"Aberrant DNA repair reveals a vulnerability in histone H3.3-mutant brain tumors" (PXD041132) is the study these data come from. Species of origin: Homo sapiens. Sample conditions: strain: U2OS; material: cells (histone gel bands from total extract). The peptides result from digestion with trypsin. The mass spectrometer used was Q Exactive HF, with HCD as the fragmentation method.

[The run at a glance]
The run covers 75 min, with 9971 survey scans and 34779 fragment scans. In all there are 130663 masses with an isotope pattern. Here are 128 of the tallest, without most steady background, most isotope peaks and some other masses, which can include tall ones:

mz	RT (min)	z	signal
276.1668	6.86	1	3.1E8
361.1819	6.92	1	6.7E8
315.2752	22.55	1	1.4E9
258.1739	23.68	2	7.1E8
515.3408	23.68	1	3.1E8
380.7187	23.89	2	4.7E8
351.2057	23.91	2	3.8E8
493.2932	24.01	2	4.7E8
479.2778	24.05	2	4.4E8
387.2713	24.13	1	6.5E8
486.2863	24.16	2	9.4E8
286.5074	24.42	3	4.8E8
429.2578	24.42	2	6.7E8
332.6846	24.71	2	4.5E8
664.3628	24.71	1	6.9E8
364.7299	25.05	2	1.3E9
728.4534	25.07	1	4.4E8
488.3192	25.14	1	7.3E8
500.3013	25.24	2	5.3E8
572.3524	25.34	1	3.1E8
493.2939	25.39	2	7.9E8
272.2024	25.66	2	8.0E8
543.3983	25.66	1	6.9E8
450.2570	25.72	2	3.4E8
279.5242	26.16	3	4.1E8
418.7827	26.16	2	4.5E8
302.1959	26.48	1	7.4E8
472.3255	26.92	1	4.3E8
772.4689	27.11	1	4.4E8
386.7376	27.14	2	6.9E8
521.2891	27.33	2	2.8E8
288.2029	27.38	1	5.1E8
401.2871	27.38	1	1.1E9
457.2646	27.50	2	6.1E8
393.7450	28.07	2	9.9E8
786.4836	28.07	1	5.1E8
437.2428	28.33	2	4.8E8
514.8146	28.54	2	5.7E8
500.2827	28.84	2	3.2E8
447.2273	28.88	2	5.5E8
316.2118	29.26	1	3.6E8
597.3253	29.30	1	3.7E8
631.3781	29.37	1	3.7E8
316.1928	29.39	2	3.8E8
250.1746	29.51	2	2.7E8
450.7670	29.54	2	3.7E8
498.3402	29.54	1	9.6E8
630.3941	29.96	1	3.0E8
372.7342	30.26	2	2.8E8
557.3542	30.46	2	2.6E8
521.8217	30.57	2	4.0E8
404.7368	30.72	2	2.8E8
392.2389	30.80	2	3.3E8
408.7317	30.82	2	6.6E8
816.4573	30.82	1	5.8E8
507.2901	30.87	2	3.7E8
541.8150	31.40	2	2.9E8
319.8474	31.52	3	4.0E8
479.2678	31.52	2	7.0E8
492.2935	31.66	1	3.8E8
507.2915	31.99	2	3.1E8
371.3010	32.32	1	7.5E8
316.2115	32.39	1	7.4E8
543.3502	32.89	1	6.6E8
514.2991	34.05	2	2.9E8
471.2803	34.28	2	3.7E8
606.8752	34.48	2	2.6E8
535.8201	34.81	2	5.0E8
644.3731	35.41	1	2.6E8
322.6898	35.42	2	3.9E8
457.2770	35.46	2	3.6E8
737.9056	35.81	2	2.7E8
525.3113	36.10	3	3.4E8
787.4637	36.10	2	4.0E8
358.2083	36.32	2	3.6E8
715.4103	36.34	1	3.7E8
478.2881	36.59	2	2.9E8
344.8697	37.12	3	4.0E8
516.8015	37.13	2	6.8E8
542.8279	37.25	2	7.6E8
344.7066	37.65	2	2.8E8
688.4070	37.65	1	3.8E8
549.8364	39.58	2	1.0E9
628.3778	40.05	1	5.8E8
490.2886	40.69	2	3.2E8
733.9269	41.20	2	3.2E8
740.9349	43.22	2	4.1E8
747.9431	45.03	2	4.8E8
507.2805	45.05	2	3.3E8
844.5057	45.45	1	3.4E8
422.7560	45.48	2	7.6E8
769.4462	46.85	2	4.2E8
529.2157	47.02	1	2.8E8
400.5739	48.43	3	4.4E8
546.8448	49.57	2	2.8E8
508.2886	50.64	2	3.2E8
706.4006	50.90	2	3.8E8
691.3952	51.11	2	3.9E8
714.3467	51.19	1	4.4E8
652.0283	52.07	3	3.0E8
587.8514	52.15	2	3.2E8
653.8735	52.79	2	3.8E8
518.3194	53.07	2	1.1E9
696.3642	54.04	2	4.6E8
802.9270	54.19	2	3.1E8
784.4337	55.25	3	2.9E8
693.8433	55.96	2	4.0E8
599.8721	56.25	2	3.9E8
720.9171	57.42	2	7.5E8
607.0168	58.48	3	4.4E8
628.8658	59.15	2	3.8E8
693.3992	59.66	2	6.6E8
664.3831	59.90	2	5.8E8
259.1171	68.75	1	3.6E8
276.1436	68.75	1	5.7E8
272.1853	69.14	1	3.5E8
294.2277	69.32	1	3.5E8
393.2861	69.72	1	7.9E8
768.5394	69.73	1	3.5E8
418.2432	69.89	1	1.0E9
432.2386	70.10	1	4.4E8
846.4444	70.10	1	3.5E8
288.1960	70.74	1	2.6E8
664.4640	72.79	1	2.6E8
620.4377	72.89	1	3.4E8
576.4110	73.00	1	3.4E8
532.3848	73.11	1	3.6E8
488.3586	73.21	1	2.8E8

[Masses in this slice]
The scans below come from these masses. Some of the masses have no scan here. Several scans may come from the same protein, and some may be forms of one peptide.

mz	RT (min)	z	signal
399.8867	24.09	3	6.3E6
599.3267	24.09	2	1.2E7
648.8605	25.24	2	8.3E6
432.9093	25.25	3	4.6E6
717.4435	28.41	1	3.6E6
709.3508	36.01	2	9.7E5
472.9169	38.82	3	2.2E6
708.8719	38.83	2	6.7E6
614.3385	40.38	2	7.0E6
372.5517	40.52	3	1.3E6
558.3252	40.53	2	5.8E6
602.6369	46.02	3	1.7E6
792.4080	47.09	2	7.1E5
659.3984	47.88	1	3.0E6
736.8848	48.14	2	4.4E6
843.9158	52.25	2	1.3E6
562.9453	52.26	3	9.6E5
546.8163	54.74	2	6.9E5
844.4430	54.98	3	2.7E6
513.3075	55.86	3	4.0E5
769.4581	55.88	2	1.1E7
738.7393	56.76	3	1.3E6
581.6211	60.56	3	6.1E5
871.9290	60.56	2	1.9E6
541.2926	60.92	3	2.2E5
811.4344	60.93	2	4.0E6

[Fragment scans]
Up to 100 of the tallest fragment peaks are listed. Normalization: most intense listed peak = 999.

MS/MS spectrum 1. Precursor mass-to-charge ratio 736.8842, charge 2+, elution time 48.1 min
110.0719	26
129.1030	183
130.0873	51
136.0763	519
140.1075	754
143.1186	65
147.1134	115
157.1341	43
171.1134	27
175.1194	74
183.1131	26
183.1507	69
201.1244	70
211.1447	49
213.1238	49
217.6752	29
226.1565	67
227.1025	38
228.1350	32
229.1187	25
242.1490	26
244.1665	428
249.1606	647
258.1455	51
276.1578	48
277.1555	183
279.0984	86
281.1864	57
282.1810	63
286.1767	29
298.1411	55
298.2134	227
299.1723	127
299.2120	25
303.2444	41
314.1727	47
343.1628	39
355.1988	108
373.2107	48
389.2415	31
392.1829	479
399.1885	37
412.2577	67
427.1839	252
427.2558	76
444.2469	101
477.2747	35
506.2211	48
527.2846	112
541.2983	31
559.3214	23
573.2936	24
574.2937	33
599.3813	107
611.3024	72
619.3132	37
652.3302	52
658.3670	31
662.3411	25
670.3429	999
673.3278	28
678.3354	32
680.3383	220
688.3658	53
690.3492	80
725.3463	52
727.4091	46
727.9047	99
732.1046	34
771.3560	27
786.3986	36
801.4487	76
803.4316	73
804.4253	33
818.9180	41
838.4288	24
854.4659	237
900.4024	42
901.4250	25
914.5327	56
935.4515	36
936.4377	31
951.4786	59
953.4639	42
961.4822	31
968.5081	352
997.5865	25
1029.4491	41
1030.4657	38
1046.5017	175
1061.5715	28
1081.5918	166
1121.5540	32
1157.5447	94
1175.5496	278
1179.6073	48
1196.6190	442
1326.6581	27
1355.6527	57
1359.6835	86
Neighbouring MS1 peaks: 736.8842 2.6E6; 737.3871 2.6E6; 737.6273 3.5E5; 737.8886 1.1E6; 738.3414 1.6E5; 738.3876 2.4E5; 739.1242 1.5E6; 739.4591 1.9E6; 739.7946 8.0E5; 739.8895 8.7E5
Best match: IYDLNK[Propionyl]PEAEPK
Conf.: 0.90
Fragment annotation:
147.1134  y1
244.1665  y2
373.2107  y3
444.2469  y4
573.2936  y5
670.3429  y6
854.4659  y7
968.5081  y8
1081.5918  y9
541.2983  y9²⁺
1196.6190  y10
1359.6835  y11
277.1555  b2
392.1829  b3
619.3132  b5
803.4316  b6
1326.6581  b11
129.1030  y1-H2O
130.0873  y1-NH3
226.1565  y2-H2O
355.1988  y3-H2O
652.3302  y6-H2O
951.4786  y8-NH3
786.3986  b6-NH3
249.1606  a2
201.1244  internal DL-CO
227.1025  internal PE
228.1350  internal LN
229.1187  internal DL
279.0984  internal YD
282.1810  internal K[Propionyl]P
298.1411  internal PEA
299.1723  internal NK[Propionyl]
343.1628  internal DLN
412.2577  internal LNK[Propionyl]
427.1839  internal PEAE
527.2846  internal DLNK[Propionyl]
136.0763  immonium Y

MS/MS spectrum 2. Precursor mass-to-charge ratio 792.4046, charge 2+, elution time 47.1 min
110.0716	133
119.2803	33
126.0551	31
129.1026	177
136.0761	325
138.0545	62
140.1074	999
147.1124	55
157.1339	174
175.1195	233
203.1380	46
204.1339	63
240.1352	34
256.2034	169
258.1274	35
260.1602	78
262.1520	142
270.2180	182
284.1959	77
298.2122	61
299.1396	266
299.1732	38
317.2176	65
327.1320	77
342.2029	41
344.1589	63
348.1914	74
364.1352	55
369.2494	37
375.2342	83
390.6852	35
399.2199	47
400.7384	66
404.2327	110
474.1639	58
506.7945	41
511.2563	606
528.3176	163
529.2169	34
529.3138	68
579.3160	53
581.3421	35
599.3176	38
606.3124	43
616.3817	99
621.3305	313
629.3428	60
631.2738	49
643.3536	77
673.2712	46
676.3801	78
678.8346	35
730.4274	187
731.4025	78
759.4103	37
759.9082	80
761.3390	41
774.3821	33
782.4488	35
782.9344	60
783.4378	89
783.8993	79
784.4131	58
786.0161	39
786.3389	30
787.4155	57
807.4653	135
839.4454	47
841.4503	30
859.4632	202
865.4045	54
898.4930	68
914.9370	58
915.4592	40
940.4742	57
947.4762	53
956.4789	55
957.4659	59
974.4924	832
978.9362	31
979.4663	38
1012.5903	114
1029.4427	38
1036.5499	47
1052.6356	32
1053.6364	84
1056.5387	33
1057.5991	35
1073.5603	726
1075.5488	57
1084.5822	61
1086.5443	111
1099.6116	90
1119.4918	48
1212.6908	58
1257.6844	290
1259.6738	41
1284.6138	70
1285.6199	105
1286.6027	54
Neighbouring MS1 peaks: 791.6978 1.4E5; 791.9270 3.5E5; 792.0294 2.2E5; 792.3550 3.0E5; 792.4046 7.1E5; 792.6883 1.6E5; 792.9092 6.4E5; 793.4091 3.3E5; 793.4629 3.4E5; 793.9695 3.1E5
Best match: YYK[Propionyl]VDENGK[Propionyl]ISR
Conf.: 0.90
Fragment annotation:
175.1195  y1
262.1520  y2
375.2342  y3
616.3817  y5
730.4274  y6
859.4632  y7
974.4924  y8
1073.5603  y9
1257.6844  y10
629.3428  y10²⁺
327.1320  b2
511.2563  b3
841.4503  y7-H2O
956.4789  y8-H2O
957.4659  y8-NH3
1056.5387  y9-NH3
299.1396  a2
783.8993  prec-NH3²⁺
256.2034  internal K[Propionyl]V-CO
270.2180  internal K[Propionyl]I-CO
284.1959  internal K[Propionyl]V
298.2122  internal K[Propionyl]I
348.1914  internal YK[Propionyl]
136.0761  immonium Y

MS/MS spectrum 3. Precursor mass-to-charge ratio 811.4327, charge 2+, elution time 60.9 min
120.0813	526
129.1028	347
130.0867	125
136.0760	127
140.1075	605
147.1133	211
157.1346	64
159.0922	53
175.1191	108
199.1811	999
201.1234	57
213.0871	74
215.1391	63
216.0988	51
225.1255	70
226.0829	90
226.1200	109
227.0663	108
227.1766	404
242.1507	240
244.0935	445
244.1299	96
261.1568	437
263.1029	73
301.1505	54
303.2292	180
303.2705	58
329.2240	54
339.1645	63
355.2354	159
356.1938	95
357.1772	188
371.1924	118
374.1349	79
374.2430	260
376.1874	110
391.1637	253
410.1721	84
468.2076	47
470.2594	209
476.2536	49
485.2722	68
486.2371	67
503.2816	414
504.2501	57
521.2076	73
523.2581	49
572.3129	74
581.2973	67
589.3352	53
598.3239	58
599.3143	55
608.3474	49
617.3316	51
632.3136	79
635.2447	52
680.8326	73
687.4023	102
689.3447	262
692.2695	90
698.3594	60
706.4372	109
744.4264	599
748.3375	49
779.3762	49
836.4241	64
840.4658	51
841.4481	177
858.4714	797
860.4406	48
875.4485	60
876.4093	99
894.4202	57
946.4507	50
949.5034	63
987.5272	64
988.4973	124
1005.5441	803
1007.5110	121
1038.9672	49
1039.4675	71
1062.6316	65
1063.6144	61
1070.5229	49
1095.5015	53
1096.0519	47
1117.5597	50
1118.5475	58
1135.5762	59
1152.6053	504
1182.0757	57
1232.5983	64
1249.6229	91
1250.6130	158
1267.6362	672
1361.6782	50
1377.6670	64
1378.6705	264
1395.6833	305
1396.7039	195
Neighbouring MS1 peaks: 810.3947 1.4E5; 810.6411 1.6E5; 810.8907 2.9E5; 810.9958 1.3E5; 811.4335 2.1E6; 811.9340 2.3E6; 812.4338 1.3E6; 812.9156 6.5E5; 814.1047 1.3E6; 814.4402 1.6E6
Best match: LLQDFFNGK[Propionyl]ELNK
Conf.: 0.90
Fragment annotation:
147.1133  y1
261.1568  y2
374.2430  y3
503.2816  y4
687.4023  y5
744.4264  y6
858.4714  y7
1005.5441  y8
1152.6053  y9
1267.6362  y10
1395.6833  y11
698.3594  y11²⁺
227.1766  b2
355.2354  b3
470.2594  b4
617.3316  b5
129.1028  y1-H2O
130.0867  y1-NH3
244.1299  y2-NH3
485.2722  y4-H2O
840.4658  y7-H2O
841.4481  y7-NH3
987.5272  y8-H2O
1135.5762  y9-NH3
1249.6229  y10-H2O
1250.6130  y10-NH3
1377.6670  y11-H2O
1378.6705  y11-NH3
689.3447  y11-H2O²⁺
599.3143  b5-H2O
860.4406  b7-H2O
199.1811  a2
589.3352  a5
216.0988  internal QD-CO
242.1507  internal LQ
244.0935  internal QD
263.1029  internal DF
356.1938  internal NGK[Propionyl]
357.1772  internal LQD
371.1924  internal GK[Propionyl]E
391.1637  internal QDF
410.1721  internal DFF
504.2501  internal LQDF
120.0813  immonium F

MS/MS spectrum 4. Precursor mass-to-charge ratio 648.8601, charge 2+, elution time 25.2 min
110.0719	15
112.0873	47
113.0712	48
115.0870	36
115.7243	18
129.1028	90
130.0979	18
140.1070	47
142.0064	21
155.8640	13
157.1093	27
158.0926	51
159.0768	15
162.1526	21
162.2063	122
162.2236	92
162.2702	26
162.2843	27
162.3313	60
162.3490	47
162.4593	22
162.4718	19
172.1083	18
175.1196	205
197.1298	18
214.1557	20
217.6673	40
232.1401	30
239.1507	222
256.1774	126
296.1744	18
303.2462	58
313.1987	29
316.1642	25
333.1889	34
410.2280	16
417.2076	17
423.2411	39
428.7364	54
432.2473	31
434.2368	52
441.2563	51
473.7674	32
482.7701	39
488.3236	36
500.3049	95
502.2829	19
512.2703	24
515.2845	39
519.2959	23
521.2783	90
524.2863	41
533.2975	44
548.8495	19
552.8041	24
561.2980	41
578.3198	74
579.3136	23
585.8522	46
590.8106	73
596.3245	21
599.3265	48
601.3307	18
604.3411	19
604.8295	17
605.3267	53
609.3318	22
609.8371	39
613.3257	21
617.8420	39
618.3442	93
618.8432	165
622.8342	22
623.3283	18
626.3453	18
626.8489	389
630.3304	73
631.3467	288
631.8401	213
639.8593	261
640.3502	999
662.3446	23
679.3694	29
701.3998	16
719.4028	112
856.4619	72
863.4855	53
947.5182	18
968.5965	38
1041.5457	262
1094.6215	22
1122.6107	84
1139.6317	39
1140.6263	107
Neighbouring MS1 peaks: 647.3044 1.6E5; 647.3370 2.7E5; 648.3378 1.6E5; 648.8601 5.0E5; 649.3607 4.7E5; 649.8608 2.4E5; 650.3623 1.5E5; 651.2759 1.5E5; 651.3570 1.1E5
Best match: VRGQHTK[Propionyl]TTGR
Conf.: 0.90
Fragment annotation:
175.1196  y1
232.1401  y2
333.1889  y3
434.2368  y4
719.4028  y6
856.4619  y7
428.7364  y7²⁺
1041.5457  y9
521.2783  y9²⁺
599.3265  y10²⁺
256.1774  b2
313.1987  b3
441.2563  b4
578.3198  b5
679.3694  b6
863.4855  b7
432.2473  b7²⁺
482.7701  b8²⁺
533.2975  b9²⁺
1122.6107  b10
157.1093  y1-H2O
158.0926  y1-NH3
316.1642  y3-NH3
417.2076  y4-NH3
601.3307  y5-NH3
701.3998  y6-H2O
512.2703  y9-H2O²⁺
590.8106  y10-NH3²⁺
239.1507  b2-NH3
296.1744  b3-NH3
662.3446  b6-NH3
947.5182  b8-NH3
473.7674  b8-H2O²⁺
524.2863  b9-H2O²⁺
552.8041  b10-H2O²⁺
639.8593  prec-H2O²⁺
640.3502  prec-NH3²⁺
159.0768  internal TG
110.0719  immonium H
112.0873  immonium R-NH3

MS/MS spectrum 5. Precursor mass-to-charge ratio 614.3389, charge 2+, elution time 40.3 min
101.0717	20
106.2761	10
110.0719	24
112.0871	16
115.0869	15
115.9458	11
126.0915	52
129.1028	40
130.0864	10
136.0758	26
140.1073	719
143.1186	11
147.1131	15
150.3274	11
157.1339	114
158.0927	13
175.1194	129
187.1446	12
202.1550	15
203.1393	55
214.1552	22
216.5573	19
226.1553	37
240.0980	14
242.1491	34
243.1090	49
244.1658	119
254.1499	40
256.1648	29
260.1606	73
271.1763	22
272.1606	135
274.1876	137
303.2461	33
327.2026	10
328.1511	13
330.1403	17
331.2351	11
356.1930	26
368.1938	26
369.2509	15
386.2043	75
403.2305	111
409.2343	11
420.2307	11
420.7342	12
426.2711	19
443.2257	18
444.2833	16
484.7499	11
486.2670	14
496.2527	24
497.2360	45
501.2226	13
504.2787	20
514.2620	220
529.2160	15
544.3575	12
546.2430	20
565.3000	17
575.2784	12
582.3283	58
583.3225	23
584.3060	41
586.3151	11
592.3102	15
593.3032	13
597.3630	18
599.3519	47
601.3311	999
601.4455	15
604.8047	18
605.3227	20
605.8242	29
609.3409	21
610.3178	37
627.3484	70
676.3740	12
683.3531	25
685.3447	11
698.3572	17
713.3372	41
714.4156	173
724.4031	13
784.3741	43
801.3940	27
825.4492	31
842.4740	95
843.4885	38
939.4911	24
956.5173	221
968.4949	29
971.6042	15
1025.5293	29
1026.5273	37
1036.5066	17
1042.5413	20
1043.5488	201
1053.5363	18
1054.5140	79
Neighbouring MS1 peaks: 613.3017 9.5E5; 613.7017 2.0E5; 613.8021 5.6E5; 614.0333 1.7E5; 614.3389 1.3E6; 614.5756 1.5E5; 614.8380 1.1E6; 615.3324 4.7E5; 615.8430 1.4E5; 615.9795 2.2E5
Best match: K[Propionyl]SNQIPTEVR
Conf.: 0.65
Could also be: [Propionyl]-KSNQIPTEVR (0.25)
These differ only in where the modification sits.
Fragment annotation (top candidate):
175.1194  y1
274.1876  y2
403.2305  y3
504.2787  y4
601.3311  y5
714.4156  y6
842.4740  y7
956.5173  y8
1043.5488  y9
272.1606  b2
386.2043  b3
514.2620  b4
627.3484  b5
724.4031  b6
825.4492  b7
158.0927  y1-NH3
486.2670  y4-H2O
583.3225  y5-H2O
584.3060  y5-NH3
939.4911  y8-NH3
1025.5293  y9-H2O
1026.5273  y9-NH3
254.1499  b2-H2O
368.1938  b3-H2O
496.2527  b4-H2O
497.2360  b4-NH3
609.3409  b5-H2O
610.3178  b5-NH3
157.1339  a1
244.1658  a2
599.3519  a5
605.8242  prec-NH3²⁺
214.1552  internal QI-CO
242.1491  internal QI
243.1090  internal NQ
328.1511  internal PTE
330.1403  internal SNQ
356.1930  internal NQI
443.2257  internal SNQI
101.0717  immonium Q
112.0871  immonium R-NH3

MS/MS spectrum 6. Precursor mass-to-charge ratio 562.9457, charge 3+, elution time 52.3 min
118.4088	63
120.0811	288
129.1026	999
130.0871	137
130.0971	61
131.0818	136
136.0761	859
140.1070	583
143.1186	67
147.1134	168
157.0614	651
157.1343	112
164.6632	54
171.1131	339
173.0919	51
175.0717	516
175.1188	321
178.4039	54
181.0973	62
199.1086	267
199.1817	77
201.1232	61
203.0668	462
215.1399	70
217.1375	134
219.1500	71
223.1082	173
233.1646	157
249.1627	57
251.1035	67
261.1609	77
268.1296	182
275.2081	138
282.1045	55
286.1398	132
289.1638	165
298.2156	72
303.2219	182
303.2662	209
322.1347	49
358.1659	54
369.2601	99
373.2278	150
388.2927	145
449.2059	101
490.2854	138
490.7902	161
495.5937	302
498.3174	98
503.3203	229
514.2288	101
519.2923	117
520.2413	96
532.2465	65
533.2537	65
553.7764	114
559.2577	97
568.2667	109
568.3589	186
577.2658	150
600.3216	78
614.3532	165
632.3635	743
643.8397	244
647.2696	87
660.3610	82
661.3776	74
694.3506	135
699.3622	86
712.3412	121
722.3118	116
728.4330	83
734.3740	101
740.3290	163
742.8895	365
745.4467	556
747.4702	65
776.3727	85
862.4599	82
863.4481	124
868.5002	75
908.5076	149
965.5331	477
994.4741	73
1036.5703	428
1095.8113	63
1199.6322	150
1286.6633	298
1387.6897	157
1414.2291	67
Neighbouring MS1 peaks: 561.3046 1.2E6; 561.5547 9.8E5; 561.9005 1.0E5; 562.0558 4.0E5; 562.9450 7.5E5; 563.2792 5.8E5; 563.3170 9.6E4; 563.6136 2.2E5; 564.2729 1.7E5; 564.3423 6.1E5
Best match: SDPTSYAGYIEDLKK
Conf.: 0.99
Fragment annotation:
147.1134  y1
275.2081  y2
388.2927  y3
503.3203  y4
632.3635  y5
745.4467  y6
373.2278  y6²⁺
908.5076  y7
965.5331  y8
1036.5703  y9
1199.6322  y10
600.3216  y10²⁺
1286.6633  y11
643.8397  y11²⁺
742.8895  y13²⁺
495.5937  y13³⁺
203.0668  b2
129.1026  y1-H2O
130.0871  y1-NH3
614.3532  y5-H2O
734.3740  y13-NH3²⁺
175.0717  a2
171.1131  internal PT-CO
181.0973  internal PT-H2O
199.1086  internal PT
223.1082  internal SY-CO
251.1035  internal SY
268.1296  internal PTS-H2O
286.1398  internal PTS
449.2059  internal PTSY
520.2413  internal PTSYA
577.2658  internal PTSYAG
136.0761  immonium Y

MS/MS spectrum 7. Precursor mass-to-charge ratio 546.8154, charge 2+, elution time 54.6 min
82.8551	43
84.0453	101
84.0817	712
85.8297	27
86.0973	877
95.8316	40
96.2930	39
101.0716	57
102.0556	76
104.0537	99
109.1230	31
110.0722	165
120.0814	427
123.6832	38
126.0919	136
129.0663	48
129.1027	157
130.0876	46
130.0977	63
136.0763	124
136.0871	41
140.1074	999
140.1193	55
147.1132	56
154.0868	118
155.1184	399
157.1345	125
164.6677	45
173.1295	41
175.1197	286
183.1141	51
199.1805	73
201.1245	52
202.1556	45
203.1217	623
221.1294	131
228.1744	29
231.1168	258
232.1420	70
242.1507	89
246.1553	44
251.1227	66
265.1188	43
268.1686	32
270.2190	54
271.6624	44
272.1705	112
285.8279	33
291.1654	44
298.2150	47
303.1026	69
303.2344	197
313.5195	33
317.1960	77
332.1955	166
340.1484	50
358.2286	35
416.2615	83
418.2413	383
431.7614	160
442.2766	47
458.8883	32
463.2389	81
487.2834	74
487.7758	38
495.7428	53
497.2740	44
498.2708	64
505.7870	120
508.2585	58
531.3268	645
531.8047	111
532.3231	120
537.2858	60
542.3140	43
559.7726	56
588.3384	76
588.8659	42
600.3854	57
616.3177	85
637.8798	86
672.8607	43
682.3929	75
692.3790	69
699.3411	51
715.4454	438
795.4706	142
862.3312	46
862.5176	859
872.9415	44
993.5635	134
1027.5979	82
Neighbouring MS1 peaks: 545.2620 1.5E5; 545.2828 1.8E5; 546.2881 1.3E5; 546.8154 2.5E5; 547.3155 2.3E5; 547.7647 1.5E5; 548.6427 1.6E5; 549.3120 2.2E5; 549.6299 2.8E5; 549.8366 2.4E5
Best match: VMFK[Propionyl]ITARA
Conf.: 0.90
Fragment annotation:
246.1553  y2
317.1960  y3
418.2413  y4
531.3268  y5
715.4454  y6
358.2286  y6²⁺
862.5176  y7
431.7614  y7²⁺
993.5635  y8
497.2740  y8²⁺
231.1168  b2
203.1217  a2
270.2190  internal K[Propionyl]I-CO
298.2150  internal K[Propionyl]I
332.1955  internal FK[Propionyl]
442.2766  internal ITAR
463.2389  internal MFK[Propionyl]
86.0973  immonium L/I
104.0537  immonium M
120.0814  immonium F

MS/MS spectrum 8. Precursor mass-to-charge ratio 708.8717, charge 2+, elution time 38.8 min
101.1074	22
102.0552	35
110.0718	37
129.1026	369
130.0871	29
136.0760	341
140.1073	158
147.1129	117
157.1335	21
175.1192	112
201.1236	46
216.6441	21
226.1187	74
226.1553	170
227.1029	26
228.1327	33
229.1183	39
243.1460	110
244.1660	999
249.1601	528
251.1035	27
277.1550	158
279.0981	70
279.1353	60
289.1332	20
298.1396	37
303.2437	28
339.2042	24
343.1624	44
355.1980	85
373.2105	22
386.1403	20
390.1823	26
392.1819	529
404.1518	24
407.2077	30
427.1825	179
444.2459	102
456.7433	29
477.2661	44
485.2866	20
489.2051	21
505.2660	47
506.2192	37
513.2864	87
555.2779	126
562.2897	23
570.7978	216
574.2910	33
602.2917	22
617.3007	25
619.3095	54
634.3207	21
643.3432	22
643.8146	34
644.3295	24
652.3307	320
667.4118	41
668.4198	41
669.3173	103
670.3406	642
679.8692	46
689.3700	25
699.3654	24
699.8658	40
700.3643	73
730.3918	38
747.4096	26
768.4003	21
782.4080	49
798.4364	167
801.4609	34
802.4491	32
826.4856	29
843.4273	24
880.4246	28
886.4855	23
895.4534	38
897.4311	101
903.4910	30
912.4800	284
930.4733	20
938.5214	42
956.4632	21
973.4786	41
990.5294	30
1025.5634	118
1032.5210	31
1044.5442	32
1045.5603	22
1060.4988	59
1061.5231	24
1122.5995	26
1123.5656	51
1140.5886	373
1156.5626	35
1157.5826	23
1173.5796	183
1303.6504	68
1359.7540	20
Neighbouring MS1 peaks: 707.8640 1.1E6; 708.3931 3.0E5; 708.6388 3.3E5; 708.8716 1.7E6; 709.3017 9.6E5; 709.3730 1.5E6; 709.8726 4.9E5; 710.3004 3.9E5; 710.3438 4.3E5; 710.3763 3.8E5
Relative to scan 1, the neutral mass is about 56.02 Da lighter. Recurring here: that scan's b2, b3, b5, y1, y2, y3, y4 and y6. Moved by the same mass, divided by the ion's charge: that scan's b6 to 747.4096, y7 to 798.4364, y8 to 912.4800, y9 to 1025.5634, y9²⁺ to 513.2864.
Best match: IYDLNKPEAEPK
Conf.: 0.99
Fragment annotation:
147.1129  y1
244.1660  y2
373.2105  y3
444.2459  y4
670.3406  y6
798.4364  y7
912.4800  y8
456.7433  y8²⁺
1025.5634  y9
513.2864  y9²⁺
1140.5886  y10
570.7978  y10²⁺
1303.6504  y11
652.3307  y11²⁺
277.1550  b2
392.1819  b3
505.2660  b4
619.3095  b5
747.4096  b6
1044.5442  b9
1173.5796  b10
129.1026  y1-H2O
130.0871  y1-NH3
226.1553  y2-H2O
355.1980  y3-H2O
555.2779  y5-H2O
895.4534  y8-NH3
1123.5656  y10-NH3
562.2897  y10-NH3²⁺
643.8146  y11-NH3²⁺
1156.5626  b10-NH3
249.1601  a2
699.8658  prec-H2O²⁺
700.3643  prec-NH3²⁺
201.1236  internal DL-CO
227.1029  internal PE
228.1327  internal LN
229.1183  internal DL
243.1460  internal NK
251.1035  internal YD-CO
279.0981  internal YD
298.1396  internal PEA
343.1624  internal DLN
427.1825  internal PEAE
101.1074  immonium K
102.0552  immonium E
136.0760  immonium Y

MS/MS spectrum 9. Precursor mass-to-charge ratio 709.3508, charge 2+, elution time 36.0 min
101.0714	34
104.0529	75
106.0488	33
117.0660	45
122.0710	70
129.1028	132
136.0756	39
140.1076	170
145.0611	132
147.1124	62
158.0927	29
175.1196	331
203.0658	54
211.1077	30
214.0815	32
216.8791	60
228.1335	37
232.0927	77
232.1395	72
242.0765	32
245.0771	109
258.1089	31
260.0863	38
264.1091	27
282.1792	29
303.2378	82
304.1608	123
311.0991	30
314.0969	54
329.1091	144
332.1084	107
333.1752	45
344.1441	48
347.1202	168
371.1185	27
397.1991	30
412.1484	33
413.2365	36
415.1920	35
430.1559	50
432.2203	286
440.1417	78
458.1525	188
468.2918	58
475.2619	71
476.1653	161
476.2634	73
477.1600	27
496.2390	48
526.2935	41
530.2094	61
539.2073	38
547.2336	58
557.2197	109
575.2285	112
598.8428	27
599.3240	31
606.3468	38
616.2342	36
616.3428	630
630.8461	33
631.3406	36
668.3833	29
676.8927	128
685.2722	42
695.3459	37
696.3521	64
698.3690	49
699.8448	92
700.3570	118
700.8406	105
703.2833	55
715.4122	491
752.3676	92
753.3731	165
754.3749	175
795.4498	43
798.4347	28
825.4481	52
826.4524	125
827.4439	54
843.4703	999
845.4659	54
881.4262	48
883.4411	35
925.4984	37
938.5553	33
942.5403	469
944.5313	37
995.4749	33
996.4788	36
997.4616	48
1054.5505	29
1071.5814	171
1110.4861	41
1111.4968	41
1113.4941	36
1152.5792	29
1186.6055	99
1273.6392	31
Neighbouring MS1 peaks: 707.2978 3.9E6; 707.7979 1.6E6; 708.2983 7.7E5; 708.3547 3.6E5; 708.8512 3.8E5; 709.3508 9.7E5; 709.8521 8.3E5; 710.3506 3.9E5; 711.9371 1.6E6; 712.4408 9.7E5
Best match: SGSDEVQVK[Propionyl]QER
Conf.: 0.90
Fragment annotation:
175.1196  y1
304.1608  y2
432.2203  y3
616.3428  y4
715.4122  y5
843.4703  y6
942.5403  y7
1071.5814  y8
1186.6055  y9
1273.6392  y10
145.0611  b2
232.0927  b3
347.1202  b4
476.1653  b5
575.2285  b6
703.2833  b7
158.0927  y1-NH3
415.1920  y3-NH3
599.3240  y4-NH3
826.4524  y6-NH3
413.2365  y6-H2O²⁺
1054.5505  y8-NH3
214.0815  b3-H2O
329.1091  b4-H2O
458.1525  b5-H2O
557.2197  b6-H2O
685.2722  b7-H2O
117.0660  a2
547.2336  a6
700.8406  prec-NH3²⁺
203.0658  internal SD
228.1335  internal VQ
242.0765  internal GSD-H2O
245.0771  internal DE
258.1089  internal QE
260.0863  internal GSD
314.0969  internal SDE-H2O
332.1084  internal SDE
344.1441  internal DEV
101.0714  immonium Q

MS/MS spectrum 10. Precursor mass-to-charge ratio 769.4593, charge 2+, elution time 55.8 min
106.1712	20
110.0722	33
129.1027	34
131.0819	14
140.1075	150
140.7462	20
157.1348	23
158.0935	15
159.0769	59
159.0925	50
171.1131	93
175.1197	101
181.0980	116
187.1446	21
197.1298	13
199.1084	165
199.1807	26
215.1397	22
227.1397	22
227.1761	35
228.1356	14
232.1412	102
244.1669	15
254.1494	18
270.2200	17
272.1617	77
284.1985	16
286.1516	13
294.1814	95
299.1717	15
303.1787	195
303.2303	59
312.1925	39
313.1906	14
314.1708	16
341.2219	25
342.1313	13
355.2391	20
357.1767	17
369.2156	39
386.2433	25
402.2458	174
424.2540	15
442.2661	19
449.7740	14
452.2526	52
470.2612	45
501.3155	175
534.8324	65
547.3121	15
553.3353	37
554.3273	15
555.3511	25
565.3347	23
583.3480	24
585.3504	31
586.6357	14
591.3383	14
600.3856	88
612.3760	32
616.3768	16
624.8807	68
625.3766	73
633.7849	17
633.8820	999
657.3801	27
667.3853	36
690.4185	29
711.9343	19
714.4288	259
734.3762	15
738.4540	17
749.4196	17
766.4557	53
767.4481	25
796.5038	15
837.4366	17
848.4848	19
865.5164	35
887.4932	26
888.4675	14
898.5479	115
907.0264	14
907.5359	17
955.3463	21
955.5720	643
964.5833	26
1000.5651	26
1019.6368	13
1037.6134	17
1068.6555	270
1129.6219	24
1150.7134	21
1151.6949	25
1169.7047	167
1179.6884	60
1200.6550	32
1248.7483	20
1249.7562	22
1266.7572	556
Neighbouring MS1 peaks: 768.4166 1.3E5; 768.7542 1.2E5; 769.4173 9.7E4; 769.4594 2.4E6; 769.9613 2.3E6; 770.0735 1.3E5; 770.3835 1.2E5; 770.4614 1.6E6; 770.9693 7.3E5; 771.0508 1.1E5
Best match: TGIPTLGK[Propionyl]NVVVAGR
Conf.: 0.90
Fragment annotation:
175.1197  y1
232.1412  y2
303.1787  y3
402.2458  y4
501.3155  y5
600.3856  y6
714.4288  y7
898.5479  y8
449.7740  y8²⁺
955.5720  y9
1068.6555  y10
534.8324  y10²⁺
1169.7047  y11
585.3504  y11²⁺
1266.7572  y12
633.8820  y12²⁺
690.4185  y13²⁺
159.0769  b2
272.1617  b3
369.2156  b4
470.2612  b5
583.3480  b6
158.0935  y1-NH3
286.1516  y3-NH3
1151.6949  y11-H2O
1248.7483  y12-H2O
624.8807  y12-H2O²⁺
254.1494  b3-H2O
452.2526  b5-H2O
565.3347  b6-H2O
131.0819  a2
244.1669  a3
341.2219  a4
442.2661  a5
555.3511  a6
171.1131  internal GI
181.0980  internal PT-H2O
187.1446  internal TL-CO
197.1298  internal TL-H2O
199.1084  internal PT
215.1397  internal TL
228.1356  internal VAG
294.1814  internal IPT-H2O
299.1717  internal K[Propionyl]N
312.1925  internal IPT
313.1906  internal NVV
553.3353  internal PTLGK[Propionyl]
625.3766  y12-H2O²⁺ M+1
1249.7562  y12-H2O M+1

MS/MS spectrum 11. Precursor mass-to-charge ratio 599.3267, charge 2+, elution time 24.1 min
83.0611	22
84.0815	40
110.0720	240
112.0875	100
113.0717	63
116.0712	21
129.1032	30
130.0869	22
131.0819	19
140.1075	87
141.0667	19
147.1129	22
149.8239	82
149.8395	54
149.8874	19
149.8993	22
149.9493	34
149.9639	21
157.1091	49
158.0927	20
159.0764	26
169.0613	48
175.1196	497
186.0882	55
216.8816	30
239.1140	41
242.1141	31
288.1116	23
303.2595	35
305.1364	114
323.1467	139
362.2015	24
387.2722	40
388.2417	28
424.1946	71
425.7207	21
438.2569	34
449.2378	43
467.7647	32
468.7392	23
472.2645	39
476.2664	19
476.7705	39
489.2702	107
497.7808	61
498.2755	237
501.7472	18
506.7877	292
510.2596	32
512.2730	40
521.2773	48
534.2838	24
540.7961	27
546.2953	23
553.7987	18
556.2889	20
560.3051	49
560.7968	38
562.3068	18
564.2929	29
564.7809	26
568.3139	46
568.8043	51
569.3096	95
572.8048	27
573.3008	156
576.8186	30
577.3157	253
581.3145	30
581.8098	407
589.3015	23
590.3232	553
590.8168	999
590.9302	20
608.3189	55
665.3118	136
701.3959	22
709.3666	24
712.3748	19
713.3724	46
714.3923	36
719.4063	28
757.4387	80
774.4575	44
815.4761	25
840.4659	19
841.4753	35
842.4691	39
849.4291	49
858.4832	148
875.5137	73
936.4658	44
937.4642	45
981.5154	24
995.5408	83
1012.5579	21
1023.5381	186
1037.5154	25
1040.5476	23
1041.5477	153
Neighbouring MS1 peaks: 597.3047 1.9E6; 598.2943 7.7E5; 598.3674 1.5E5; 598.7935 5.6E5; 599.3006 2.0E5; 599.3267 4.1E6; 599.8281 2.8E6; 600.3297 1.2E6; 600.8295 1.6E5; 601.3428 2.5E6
Best match: GQHTK[Propionyl]TTGRR
Conf.: 0.90
Fragment annotation:
175.1196  y1
388.2417  y3
774.4575  y6
875.5137  y7
438.2569  y7²⁺
1012.5579  y8
506.7877  y8²⁺
186.0882  b2
323.1467  b3
424.1946  b4
608.3189  b5
709.3666  b6
1023.5381  b9
512.2730  b9²⁺
157.1091  y1-H2O
472.2645  y4-NH3
757.4387  y6-NH3
858.4832  y7-NH3
995.5408  y8-NH3
497.7808  y8-H2O²⁺
498.2755  y8-NH3²⁺
562.3068  y9-NH3²⁺
169.0613  b2-NH3
305.1364  b3-H2O
849.4291  b8-H2O
158.0927  a2
590.3232  prec-H2O²⁺
590.8168  prec-NH3²⁺
131.0819  internal TG-CO
141.0667  internal TG-H2O
159.0764  internal TG
239.1140  internal HT
110.0720  immonium H
112.0875  immonium R-NH3

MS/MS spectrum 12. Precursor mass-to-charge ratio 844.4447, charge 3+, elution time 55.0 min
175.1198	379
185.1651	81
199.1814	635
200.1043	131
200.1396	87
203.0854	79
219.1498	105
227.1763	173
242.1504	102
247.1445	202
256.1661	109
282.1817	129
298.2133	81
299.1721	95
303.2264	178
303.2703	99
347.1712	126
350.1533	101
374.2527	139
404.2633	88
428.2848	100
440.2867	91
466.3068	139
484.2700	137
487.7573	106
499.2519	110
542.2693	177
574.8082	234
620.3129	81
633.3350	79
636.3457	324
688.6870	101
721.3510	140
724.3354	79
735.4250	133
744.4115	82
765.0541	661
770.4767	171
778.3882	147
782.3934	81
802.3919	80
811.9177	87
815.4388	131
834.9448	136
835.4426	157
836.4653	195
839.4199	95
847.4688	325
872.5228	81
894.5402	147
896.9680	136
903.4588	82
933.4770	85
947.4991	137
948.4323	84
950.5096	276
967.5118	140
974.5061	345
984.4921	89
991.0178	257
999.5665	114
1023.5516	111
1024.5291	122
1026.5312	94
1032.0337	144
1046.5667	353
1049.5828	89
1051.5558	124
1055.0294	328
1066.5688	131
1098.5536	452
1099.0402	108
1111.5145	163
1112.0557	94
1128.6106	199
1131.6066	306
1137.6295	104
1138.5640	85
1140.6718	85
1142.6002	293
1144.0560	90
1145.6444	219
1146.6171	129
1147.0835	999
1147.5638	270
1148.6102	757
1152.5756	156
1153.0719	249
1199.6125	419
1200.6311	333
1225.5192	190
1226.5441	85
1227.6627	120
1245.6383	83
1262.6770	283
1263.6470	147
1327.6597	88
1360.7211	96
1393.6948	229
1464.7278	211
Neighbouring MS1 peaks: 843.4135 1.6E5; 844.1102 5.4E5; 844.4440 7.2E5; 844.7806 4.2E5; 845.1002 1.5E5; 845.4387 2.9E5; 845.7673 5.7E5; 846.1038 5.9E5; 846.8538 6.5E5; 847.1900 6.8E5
Best match: LIGDAAK[Propionyl]NQVAMNPTNTVFDAKR picked at isotope +1
Conf.: 0.90
Fragment annotation:
175.1198  y1
374.2527  y3
636.3457  y5
836.4653  y7
950.5096  y8
1051.5558  y9
1148.6102  y10
574.8082  y10²⁺
1393.6948  y12
1464.7278  y13
903.4588  y16²⁺
1152.5756  y21²⁺
227.1763  b2
484.2700  b9²⁺
1137.6295  b11
933.4770  y8-NH3
1245.6383  y11-NH3
1144.0560  y21-NH3²⁺
839.4199  b16-NH3²⁺
199.1814  a2
299.1721  internal QVA
1153.0719  y21²⁺ M+1

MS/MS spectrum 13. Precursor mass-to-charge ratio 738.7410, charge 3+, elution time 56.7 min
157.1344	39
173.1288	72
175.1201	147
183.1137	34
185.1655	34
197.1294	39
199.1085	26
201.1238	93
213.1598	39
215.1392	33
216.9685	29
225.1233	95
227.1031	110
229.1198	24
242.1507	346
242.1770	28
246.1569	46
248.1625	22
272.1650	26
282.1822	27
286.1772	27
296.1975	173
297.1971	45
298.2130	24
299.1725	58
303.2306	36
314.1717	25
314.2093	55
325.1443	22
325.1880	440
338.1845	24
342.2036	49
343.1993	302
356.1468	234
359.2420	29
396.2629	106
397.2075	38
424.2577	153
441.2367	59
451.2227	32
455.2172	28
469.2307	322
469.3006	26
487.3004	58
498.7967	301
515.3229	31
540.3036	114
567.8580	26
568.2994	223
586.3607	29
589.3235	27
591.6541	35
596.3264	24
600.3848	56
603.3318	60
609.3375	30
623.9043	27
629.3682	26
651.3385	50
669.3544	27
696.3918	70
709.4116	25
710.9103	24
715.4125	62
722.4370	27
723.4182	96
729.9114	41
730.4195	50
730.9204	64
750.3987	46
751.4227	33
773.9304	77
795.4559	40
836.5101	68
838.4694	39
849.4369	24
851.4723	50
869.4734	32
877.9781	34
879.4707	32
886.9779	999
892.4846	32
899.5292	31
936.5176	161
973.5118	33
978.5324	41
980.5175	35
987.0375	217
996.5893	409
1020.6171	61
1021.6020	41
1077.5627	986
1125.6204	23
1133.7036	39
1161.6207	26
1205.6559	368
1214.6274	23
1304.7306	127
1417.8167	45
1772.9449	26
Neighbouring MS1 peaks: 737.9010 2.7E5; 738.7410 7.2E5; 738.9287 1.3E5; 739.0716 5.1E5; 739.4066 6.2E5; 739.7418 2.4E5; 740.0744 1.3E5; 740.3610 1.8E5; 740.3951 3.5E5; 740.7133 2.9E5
Best match: GK[Propionyl]TVPEELVKPEELSK[Propionyl]YR
Conf.: 0.90
Fragment annotation:
175.1201  y1
338.1845  y2
609.3375  y4
851.4723  y6
980.5175  y7
1077.5627  y8
1205.6559  y9
603.3318  y9²⁺
1304.7306  y10
1417.8167  y11
709.4116  y11²⁺
773.9304  y12²⁺
1772.9449  y14
886.9779  y14²⁺
936.5176  y15²⁺
987.0375  y16²⁺
242.1507  b2
343.1993  b3
877.9781  y14-H2O²⁺
978.5324  y16-NH3²⁺
225.1233  b2-NH3
325.1880  b3-H2O
424.2577  b4-H2O
651.3385  b6-NH3
892.4846  b8-H2O
173.1288  internal TV-CO
183.1137  internal TV-H2O
185.1655  internal LV-CO
197.1294  internal VP
199.1085  internal PE-CO
201.1238  internal TV
213.1598  internal LV
227.1031  internal PE
286.1772  internal K[Propionyl]T
342.2036  internal ELV
356.1468  internal PEE
455.2172  internal VPEE
469.2307  internal PEEL
568.2994  internal PEELV
696.3918  internal PEELVK

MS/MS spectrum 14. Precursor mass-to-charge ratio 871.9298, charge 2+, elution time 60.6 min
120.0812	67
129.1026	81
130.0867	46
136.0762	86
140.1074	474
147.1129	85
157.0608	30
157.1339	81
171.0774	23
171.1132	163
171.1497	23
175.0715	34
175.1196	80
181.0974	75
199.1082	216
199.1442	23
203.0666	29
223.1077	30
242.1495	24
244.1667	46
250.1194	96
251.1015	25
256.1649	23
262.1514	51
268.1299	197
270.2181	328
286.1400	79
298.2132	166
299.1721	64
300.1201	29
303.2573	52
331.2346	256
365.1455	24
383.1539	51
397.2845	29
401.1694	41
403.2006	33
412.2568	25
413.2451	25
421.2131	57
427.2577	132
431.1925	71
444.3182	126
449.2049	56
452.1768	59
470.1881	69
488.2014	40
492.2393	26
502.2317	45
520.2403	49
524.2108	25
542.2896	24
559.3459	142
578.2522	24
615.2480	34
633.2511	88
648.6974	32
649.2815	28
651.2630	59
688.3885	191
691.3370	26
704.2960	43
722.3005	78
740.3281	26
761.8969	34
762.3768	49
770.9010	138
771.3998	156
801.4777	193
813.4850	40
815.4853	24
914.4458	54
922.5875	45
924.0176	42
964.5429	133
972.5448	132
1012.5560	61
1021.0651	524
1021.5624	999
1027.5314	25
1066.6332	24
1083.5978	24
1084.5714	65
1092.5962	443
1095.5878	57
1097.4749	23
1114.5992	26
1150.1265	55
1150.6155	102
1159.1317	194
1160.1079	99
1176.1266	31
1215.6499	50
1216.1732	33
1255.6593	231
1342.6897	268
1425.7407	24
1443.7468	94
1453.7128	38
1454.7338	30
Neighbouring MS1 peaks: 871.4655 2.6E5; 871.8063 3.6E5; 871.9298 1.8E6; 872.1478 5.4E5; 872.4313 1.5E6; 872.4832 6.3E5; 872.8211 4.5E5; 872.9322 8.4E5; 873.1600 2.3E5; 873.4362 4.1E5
Relative to scan 6, this peptide measures about 56.03 Da heavier. Shared peaks include that scan's b2 and y1. Shifted by that mass: scan 6's y2 to 331.2346, y3 to 444.3182, y4 to 559.3459, y5 to 688.3885, y6 to 801.4777.
Best match: SDPTSYAGYIEDLK[Propionyl]K
Conf.: 0.90
Fragment annotation:
147.1129  y1
331.2346  y2
444.3182  y3
559.3459  y4
688.3885  y5
801.4777  y6
964.5429  y7
1021.5624  y8
1092.5962  y9
1255.6593  y10
1342.6897  y11
1443.7468  y12
770.9010  y13²⁺
203.0666  b2
300.1201  b3
401.1694  b4
488.2014  b5
651.2630  b6
722.3005  b7
129.1026  y1-H2O
130.0867  y1-NH3
1425.7407  y12-H2O
761.8969  y13-H2O²⁺
383.1539  b4-H2O
470.1881  b5-H2O
633.2511  b6-H2O
704.2960  b7-H2O
175.0715  a2
171.1132  internal PT-CO
181.0974  internal PT-H2O
199.1082  internal PT
223.1077  internal SY-CO
251.1015  internal SY
268.1299  internal PTS-H2O
270.2181  internal LK[Propionyl]-CO
286.1400  internal PTS
298.2132  internal LK[Propionyl]
449.2049  internal PTSY
520.2403  internal PTSYA
136.0762  immonium Y
771.3998  y13²⁺ M+1

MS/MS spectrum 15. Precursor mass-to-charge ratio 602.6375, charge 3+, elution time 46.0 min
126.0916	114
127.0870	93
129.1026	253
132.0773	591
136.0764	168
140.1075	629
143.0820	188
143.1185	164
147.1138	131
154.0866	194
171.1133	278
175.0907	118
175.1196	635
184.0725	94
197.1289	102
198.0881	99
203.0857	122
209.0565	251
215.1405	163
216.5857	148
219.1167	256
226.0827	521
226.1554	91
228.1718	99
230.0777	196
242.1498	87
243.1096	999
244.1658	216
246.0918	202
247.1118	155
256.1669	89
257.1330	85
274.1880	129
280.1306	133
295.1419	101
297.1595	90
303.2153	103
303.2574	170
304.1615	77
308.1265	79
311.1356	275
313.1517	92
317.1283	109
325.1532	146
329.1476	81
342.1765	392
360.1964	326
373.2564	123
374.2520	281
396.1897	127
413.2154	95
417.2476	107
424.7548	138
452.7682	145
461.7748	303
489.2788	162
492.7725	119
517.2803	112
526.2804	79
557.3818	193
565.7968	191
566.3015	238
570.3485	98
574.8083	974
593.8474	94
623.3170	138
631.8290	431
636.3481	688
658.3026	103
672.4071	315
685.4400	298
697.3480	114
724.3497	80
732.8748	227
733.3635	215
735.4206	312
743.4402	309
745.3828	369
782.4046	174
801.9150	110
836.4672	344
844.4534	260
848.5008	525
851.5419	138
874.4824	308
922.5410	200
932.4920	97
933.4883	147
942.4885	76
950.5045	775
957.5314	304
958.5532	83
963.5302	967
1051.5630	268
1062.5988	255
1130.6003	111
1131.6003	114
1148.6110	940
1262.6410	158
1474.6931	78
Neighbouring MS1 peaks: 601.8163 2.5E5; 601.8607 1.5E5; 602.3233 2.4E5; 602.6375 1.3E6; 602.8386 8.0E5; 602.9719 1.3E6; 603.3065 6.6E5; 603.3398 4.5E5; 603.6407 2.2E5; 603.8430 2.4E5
Best match: NQVAMNPTNTVFDAKR
Conf.: 0.99
Fragment annotation:
175.1196  y1
303.2153  y2
374.2520  y3
489.2788  y4
636.3481  y5
735.4206  y6
836.4672  y7
950.5045  y8
1051.5630  y9
526.2804  y9²⁺
1148.6110  y10
574.8083  y10²⁺
1262.6410  y11
631.8290  y11²⁺
697.3480  y12²⁺
732.8748  y13²⁺
782.4046  y14²⁺
243.1096  b2
342.1765  b3
413.2154  b4
658.3026  b6
932.4920  y8-H2O
933.4883  y8-NH3
517.2803  y9-H2O²⁺
1130.6003  y10-H2O
565.7968  y10-H2O²⁺
566.3015  y10-NH3²⁺
623.3170  y11-NH3²⁺
724.3497  y13-NH3²⁺
226.0827  b2-NH3
325.1532  b3-NH3
396.1897  b4-NH3
143.1185  internal VA-CO
171.1133  internal VA
175.0907  internal AM-CO
203.0857  internal AM
246.0918  internal MN
295.1419  internal NPT-H2O
313.1517  internal NPT
317.1283  internal AMN
1131.6003  y10-H2O M+1

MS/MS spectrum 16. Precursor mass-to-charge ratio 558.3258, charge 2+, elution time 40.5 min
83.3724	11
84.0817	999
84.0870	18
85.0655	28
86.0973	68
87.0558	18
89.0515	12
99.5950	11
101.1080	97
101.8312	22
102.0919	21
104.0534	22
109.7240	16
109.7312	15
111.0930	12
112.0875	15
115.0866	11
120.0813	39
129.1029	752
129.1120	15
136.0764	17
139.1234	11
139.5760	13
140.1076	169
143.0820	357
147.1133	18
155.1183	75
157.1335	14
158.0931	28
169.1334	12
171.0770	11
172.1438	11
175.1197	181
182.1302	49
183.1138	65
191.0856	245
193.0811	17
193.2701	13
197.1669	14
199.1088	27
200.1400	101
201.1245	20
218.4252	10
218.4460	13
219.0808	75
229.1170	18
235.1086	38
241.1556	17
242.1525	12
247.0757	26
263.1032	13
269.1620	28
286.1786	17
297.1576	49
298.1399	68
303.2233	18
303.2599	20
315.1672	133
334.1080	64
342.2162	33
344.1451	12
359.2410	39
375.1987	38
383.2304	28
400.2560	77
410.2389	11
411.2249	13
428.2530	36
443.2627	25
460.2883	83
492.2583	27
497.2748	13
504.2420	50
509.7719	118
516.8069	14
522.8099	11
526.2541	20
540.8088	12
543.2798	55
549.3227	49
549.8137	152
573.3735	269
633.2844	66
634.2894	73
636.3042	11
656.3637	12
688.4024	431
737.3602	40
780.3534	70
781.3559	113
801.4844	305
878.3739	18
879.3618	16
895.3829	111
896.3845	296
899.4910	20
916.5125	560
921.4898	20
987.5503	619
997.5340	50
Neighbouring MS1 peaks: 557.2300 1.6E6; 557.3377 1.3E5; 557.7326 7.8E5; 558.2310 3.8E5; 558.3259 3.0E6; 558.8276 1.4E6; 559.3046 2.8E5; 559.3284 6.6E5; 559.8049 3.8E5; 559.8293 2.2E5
Best match: KADIDLTK[Propionyl]R
Conf.: 0.90
Fragment annotation:
175.1197  y1
359.2410  y2
460.2883  y3
573.3735  y4
688.4024  y5
801.4844  y6
916.5125  y7
987.5503  y8
200.1400  b2
315.1672  b3
428.2530  b4
543.2798  b5
656.3637  b6
158.0931  y1-NH3
342.2162  y2-NH3
443.2627  y3-NH3
899.4910  y7-NH3
182.1302  b2-H2O
183.1138  b2-NH3
297.1576  b3-H2O
298.1399  b3-NH3
410.2389  b4-H2O
411.2249  b4-NH3
526.2541  b5-NH3
101.1080  a1
172.1438  a2
400.2560  a4
549.3227  prec-H2O²⁺
549.8137  prec-NH3²⁺
201.1245  internal DI-CO
229.1170  internal DI
286.1786  internal TK[Propionyl]
344.1451  internal DID
84.0817  immonium K-NH3
86.0973  immonium L/I
112.0875  immonium R-NH3

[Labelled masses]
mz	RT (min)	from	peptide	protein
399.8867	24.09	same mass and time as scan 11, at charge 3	GQHTK[Propionyl]TTGRR	RPS18
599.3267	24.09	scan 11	GQHTK[Propionyl]TTGRR	RPS18
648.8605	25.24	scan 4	VRGQHTK[Propionyl]TTGR	RPS18
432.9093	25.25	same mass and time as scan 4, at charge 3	VRGQHTK[Propionyl]TTGR	RPS18
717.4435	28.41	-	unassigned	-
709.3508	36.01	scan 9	SGSDEVQVK[Propionyl]QER	C3 of Bos taurus, a contaminant
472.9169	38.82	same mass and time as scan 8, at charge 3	IYDLNKPEAEPK	STRAP
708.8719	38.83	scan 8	IYDLNKPEAEPK	STRAP
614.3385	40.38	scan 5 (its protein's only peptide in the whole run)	K[Propionyl]SNQIPTEVR (site uncertain)	FUNDC2 (rests on one peptide)
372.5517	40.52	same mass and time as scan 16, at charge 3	KADIDLTK[Propionyl]R	RPS18
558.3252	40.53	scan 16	KADIDLTK[Propionyl]R	RPS18
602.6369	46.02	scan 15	NQVAMNPTNTVFDAKR	HSPA8
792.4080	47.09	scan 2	YYK[Propionyl]VDENGK[Propionyl]ISR	RPS27A
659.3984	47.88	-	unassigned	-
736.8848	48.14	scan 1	IYDLNK[Propionyl]PEAEPK	STRAP
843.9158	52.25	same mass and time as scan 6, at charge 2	SDPTSYAGYIEDLKK	ATP1B3
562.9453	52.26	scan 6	SDPTSYAGYIEDLKK	ATP1B3
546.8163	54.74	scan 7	VMFK[Propionyl]ITARA	ATP1B3
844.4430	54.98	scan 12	LIGDAAK[Propionyl]NQVAMNPTNTVFDAKR picked at isotope +1	HSPA8
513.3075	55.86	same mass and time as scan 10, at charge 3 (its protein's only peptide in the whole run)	TGIPTLGK[Propionyl]NVVVAGR	MTHFD2 (rests on one peptide)
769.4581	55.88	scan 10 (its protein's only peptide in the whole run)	TGIPTLGK[Propionyl]NVVVAGR	MTHFD2 (rests on one peptide)
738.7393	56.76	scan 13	GK[Propionyl]TVPEELVKPEELSK[Propionyl]YR	PRPF19
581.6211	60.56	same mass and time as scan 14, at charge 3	SDPTSYAGYIEDLK[Propionyl]K	ATP1B3
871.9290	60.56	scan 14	SDPTSYAGYIEDLK[Propionyl]K	ATP1B3
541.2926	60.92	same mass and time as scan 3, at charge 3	LLQDFFNGK[Propionyl]ELNK	HSPA8 (or a close relative)
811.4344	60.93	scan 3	LLQDFFNGK[Propionyl]ELNK	HSPA8 (or a close relative)

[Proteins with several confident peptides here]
- Scans 3, 12 and 15: 3 peptides of Heat shock cognate 71 kDa protein (HSPA8, P11142). These scans cover residues 50-72 and 349-361 of its 646 residues. 1 of the peptides could also come from a close relative.
- Scans 4, 11 and 16: 3 peptides of Small ribosomal subunit protein uS13 (RPS18, P62269). These scans cover residues 47-55 and 131-142 of its 152 residues.
- Scans 6, 7 and 14: 2 peptides of Sodium/potassium-transporting ATPase subunit beta-3 (ATP1B3, P54709). These scans cover residues 98-112 and 271-279 of its 279 residues.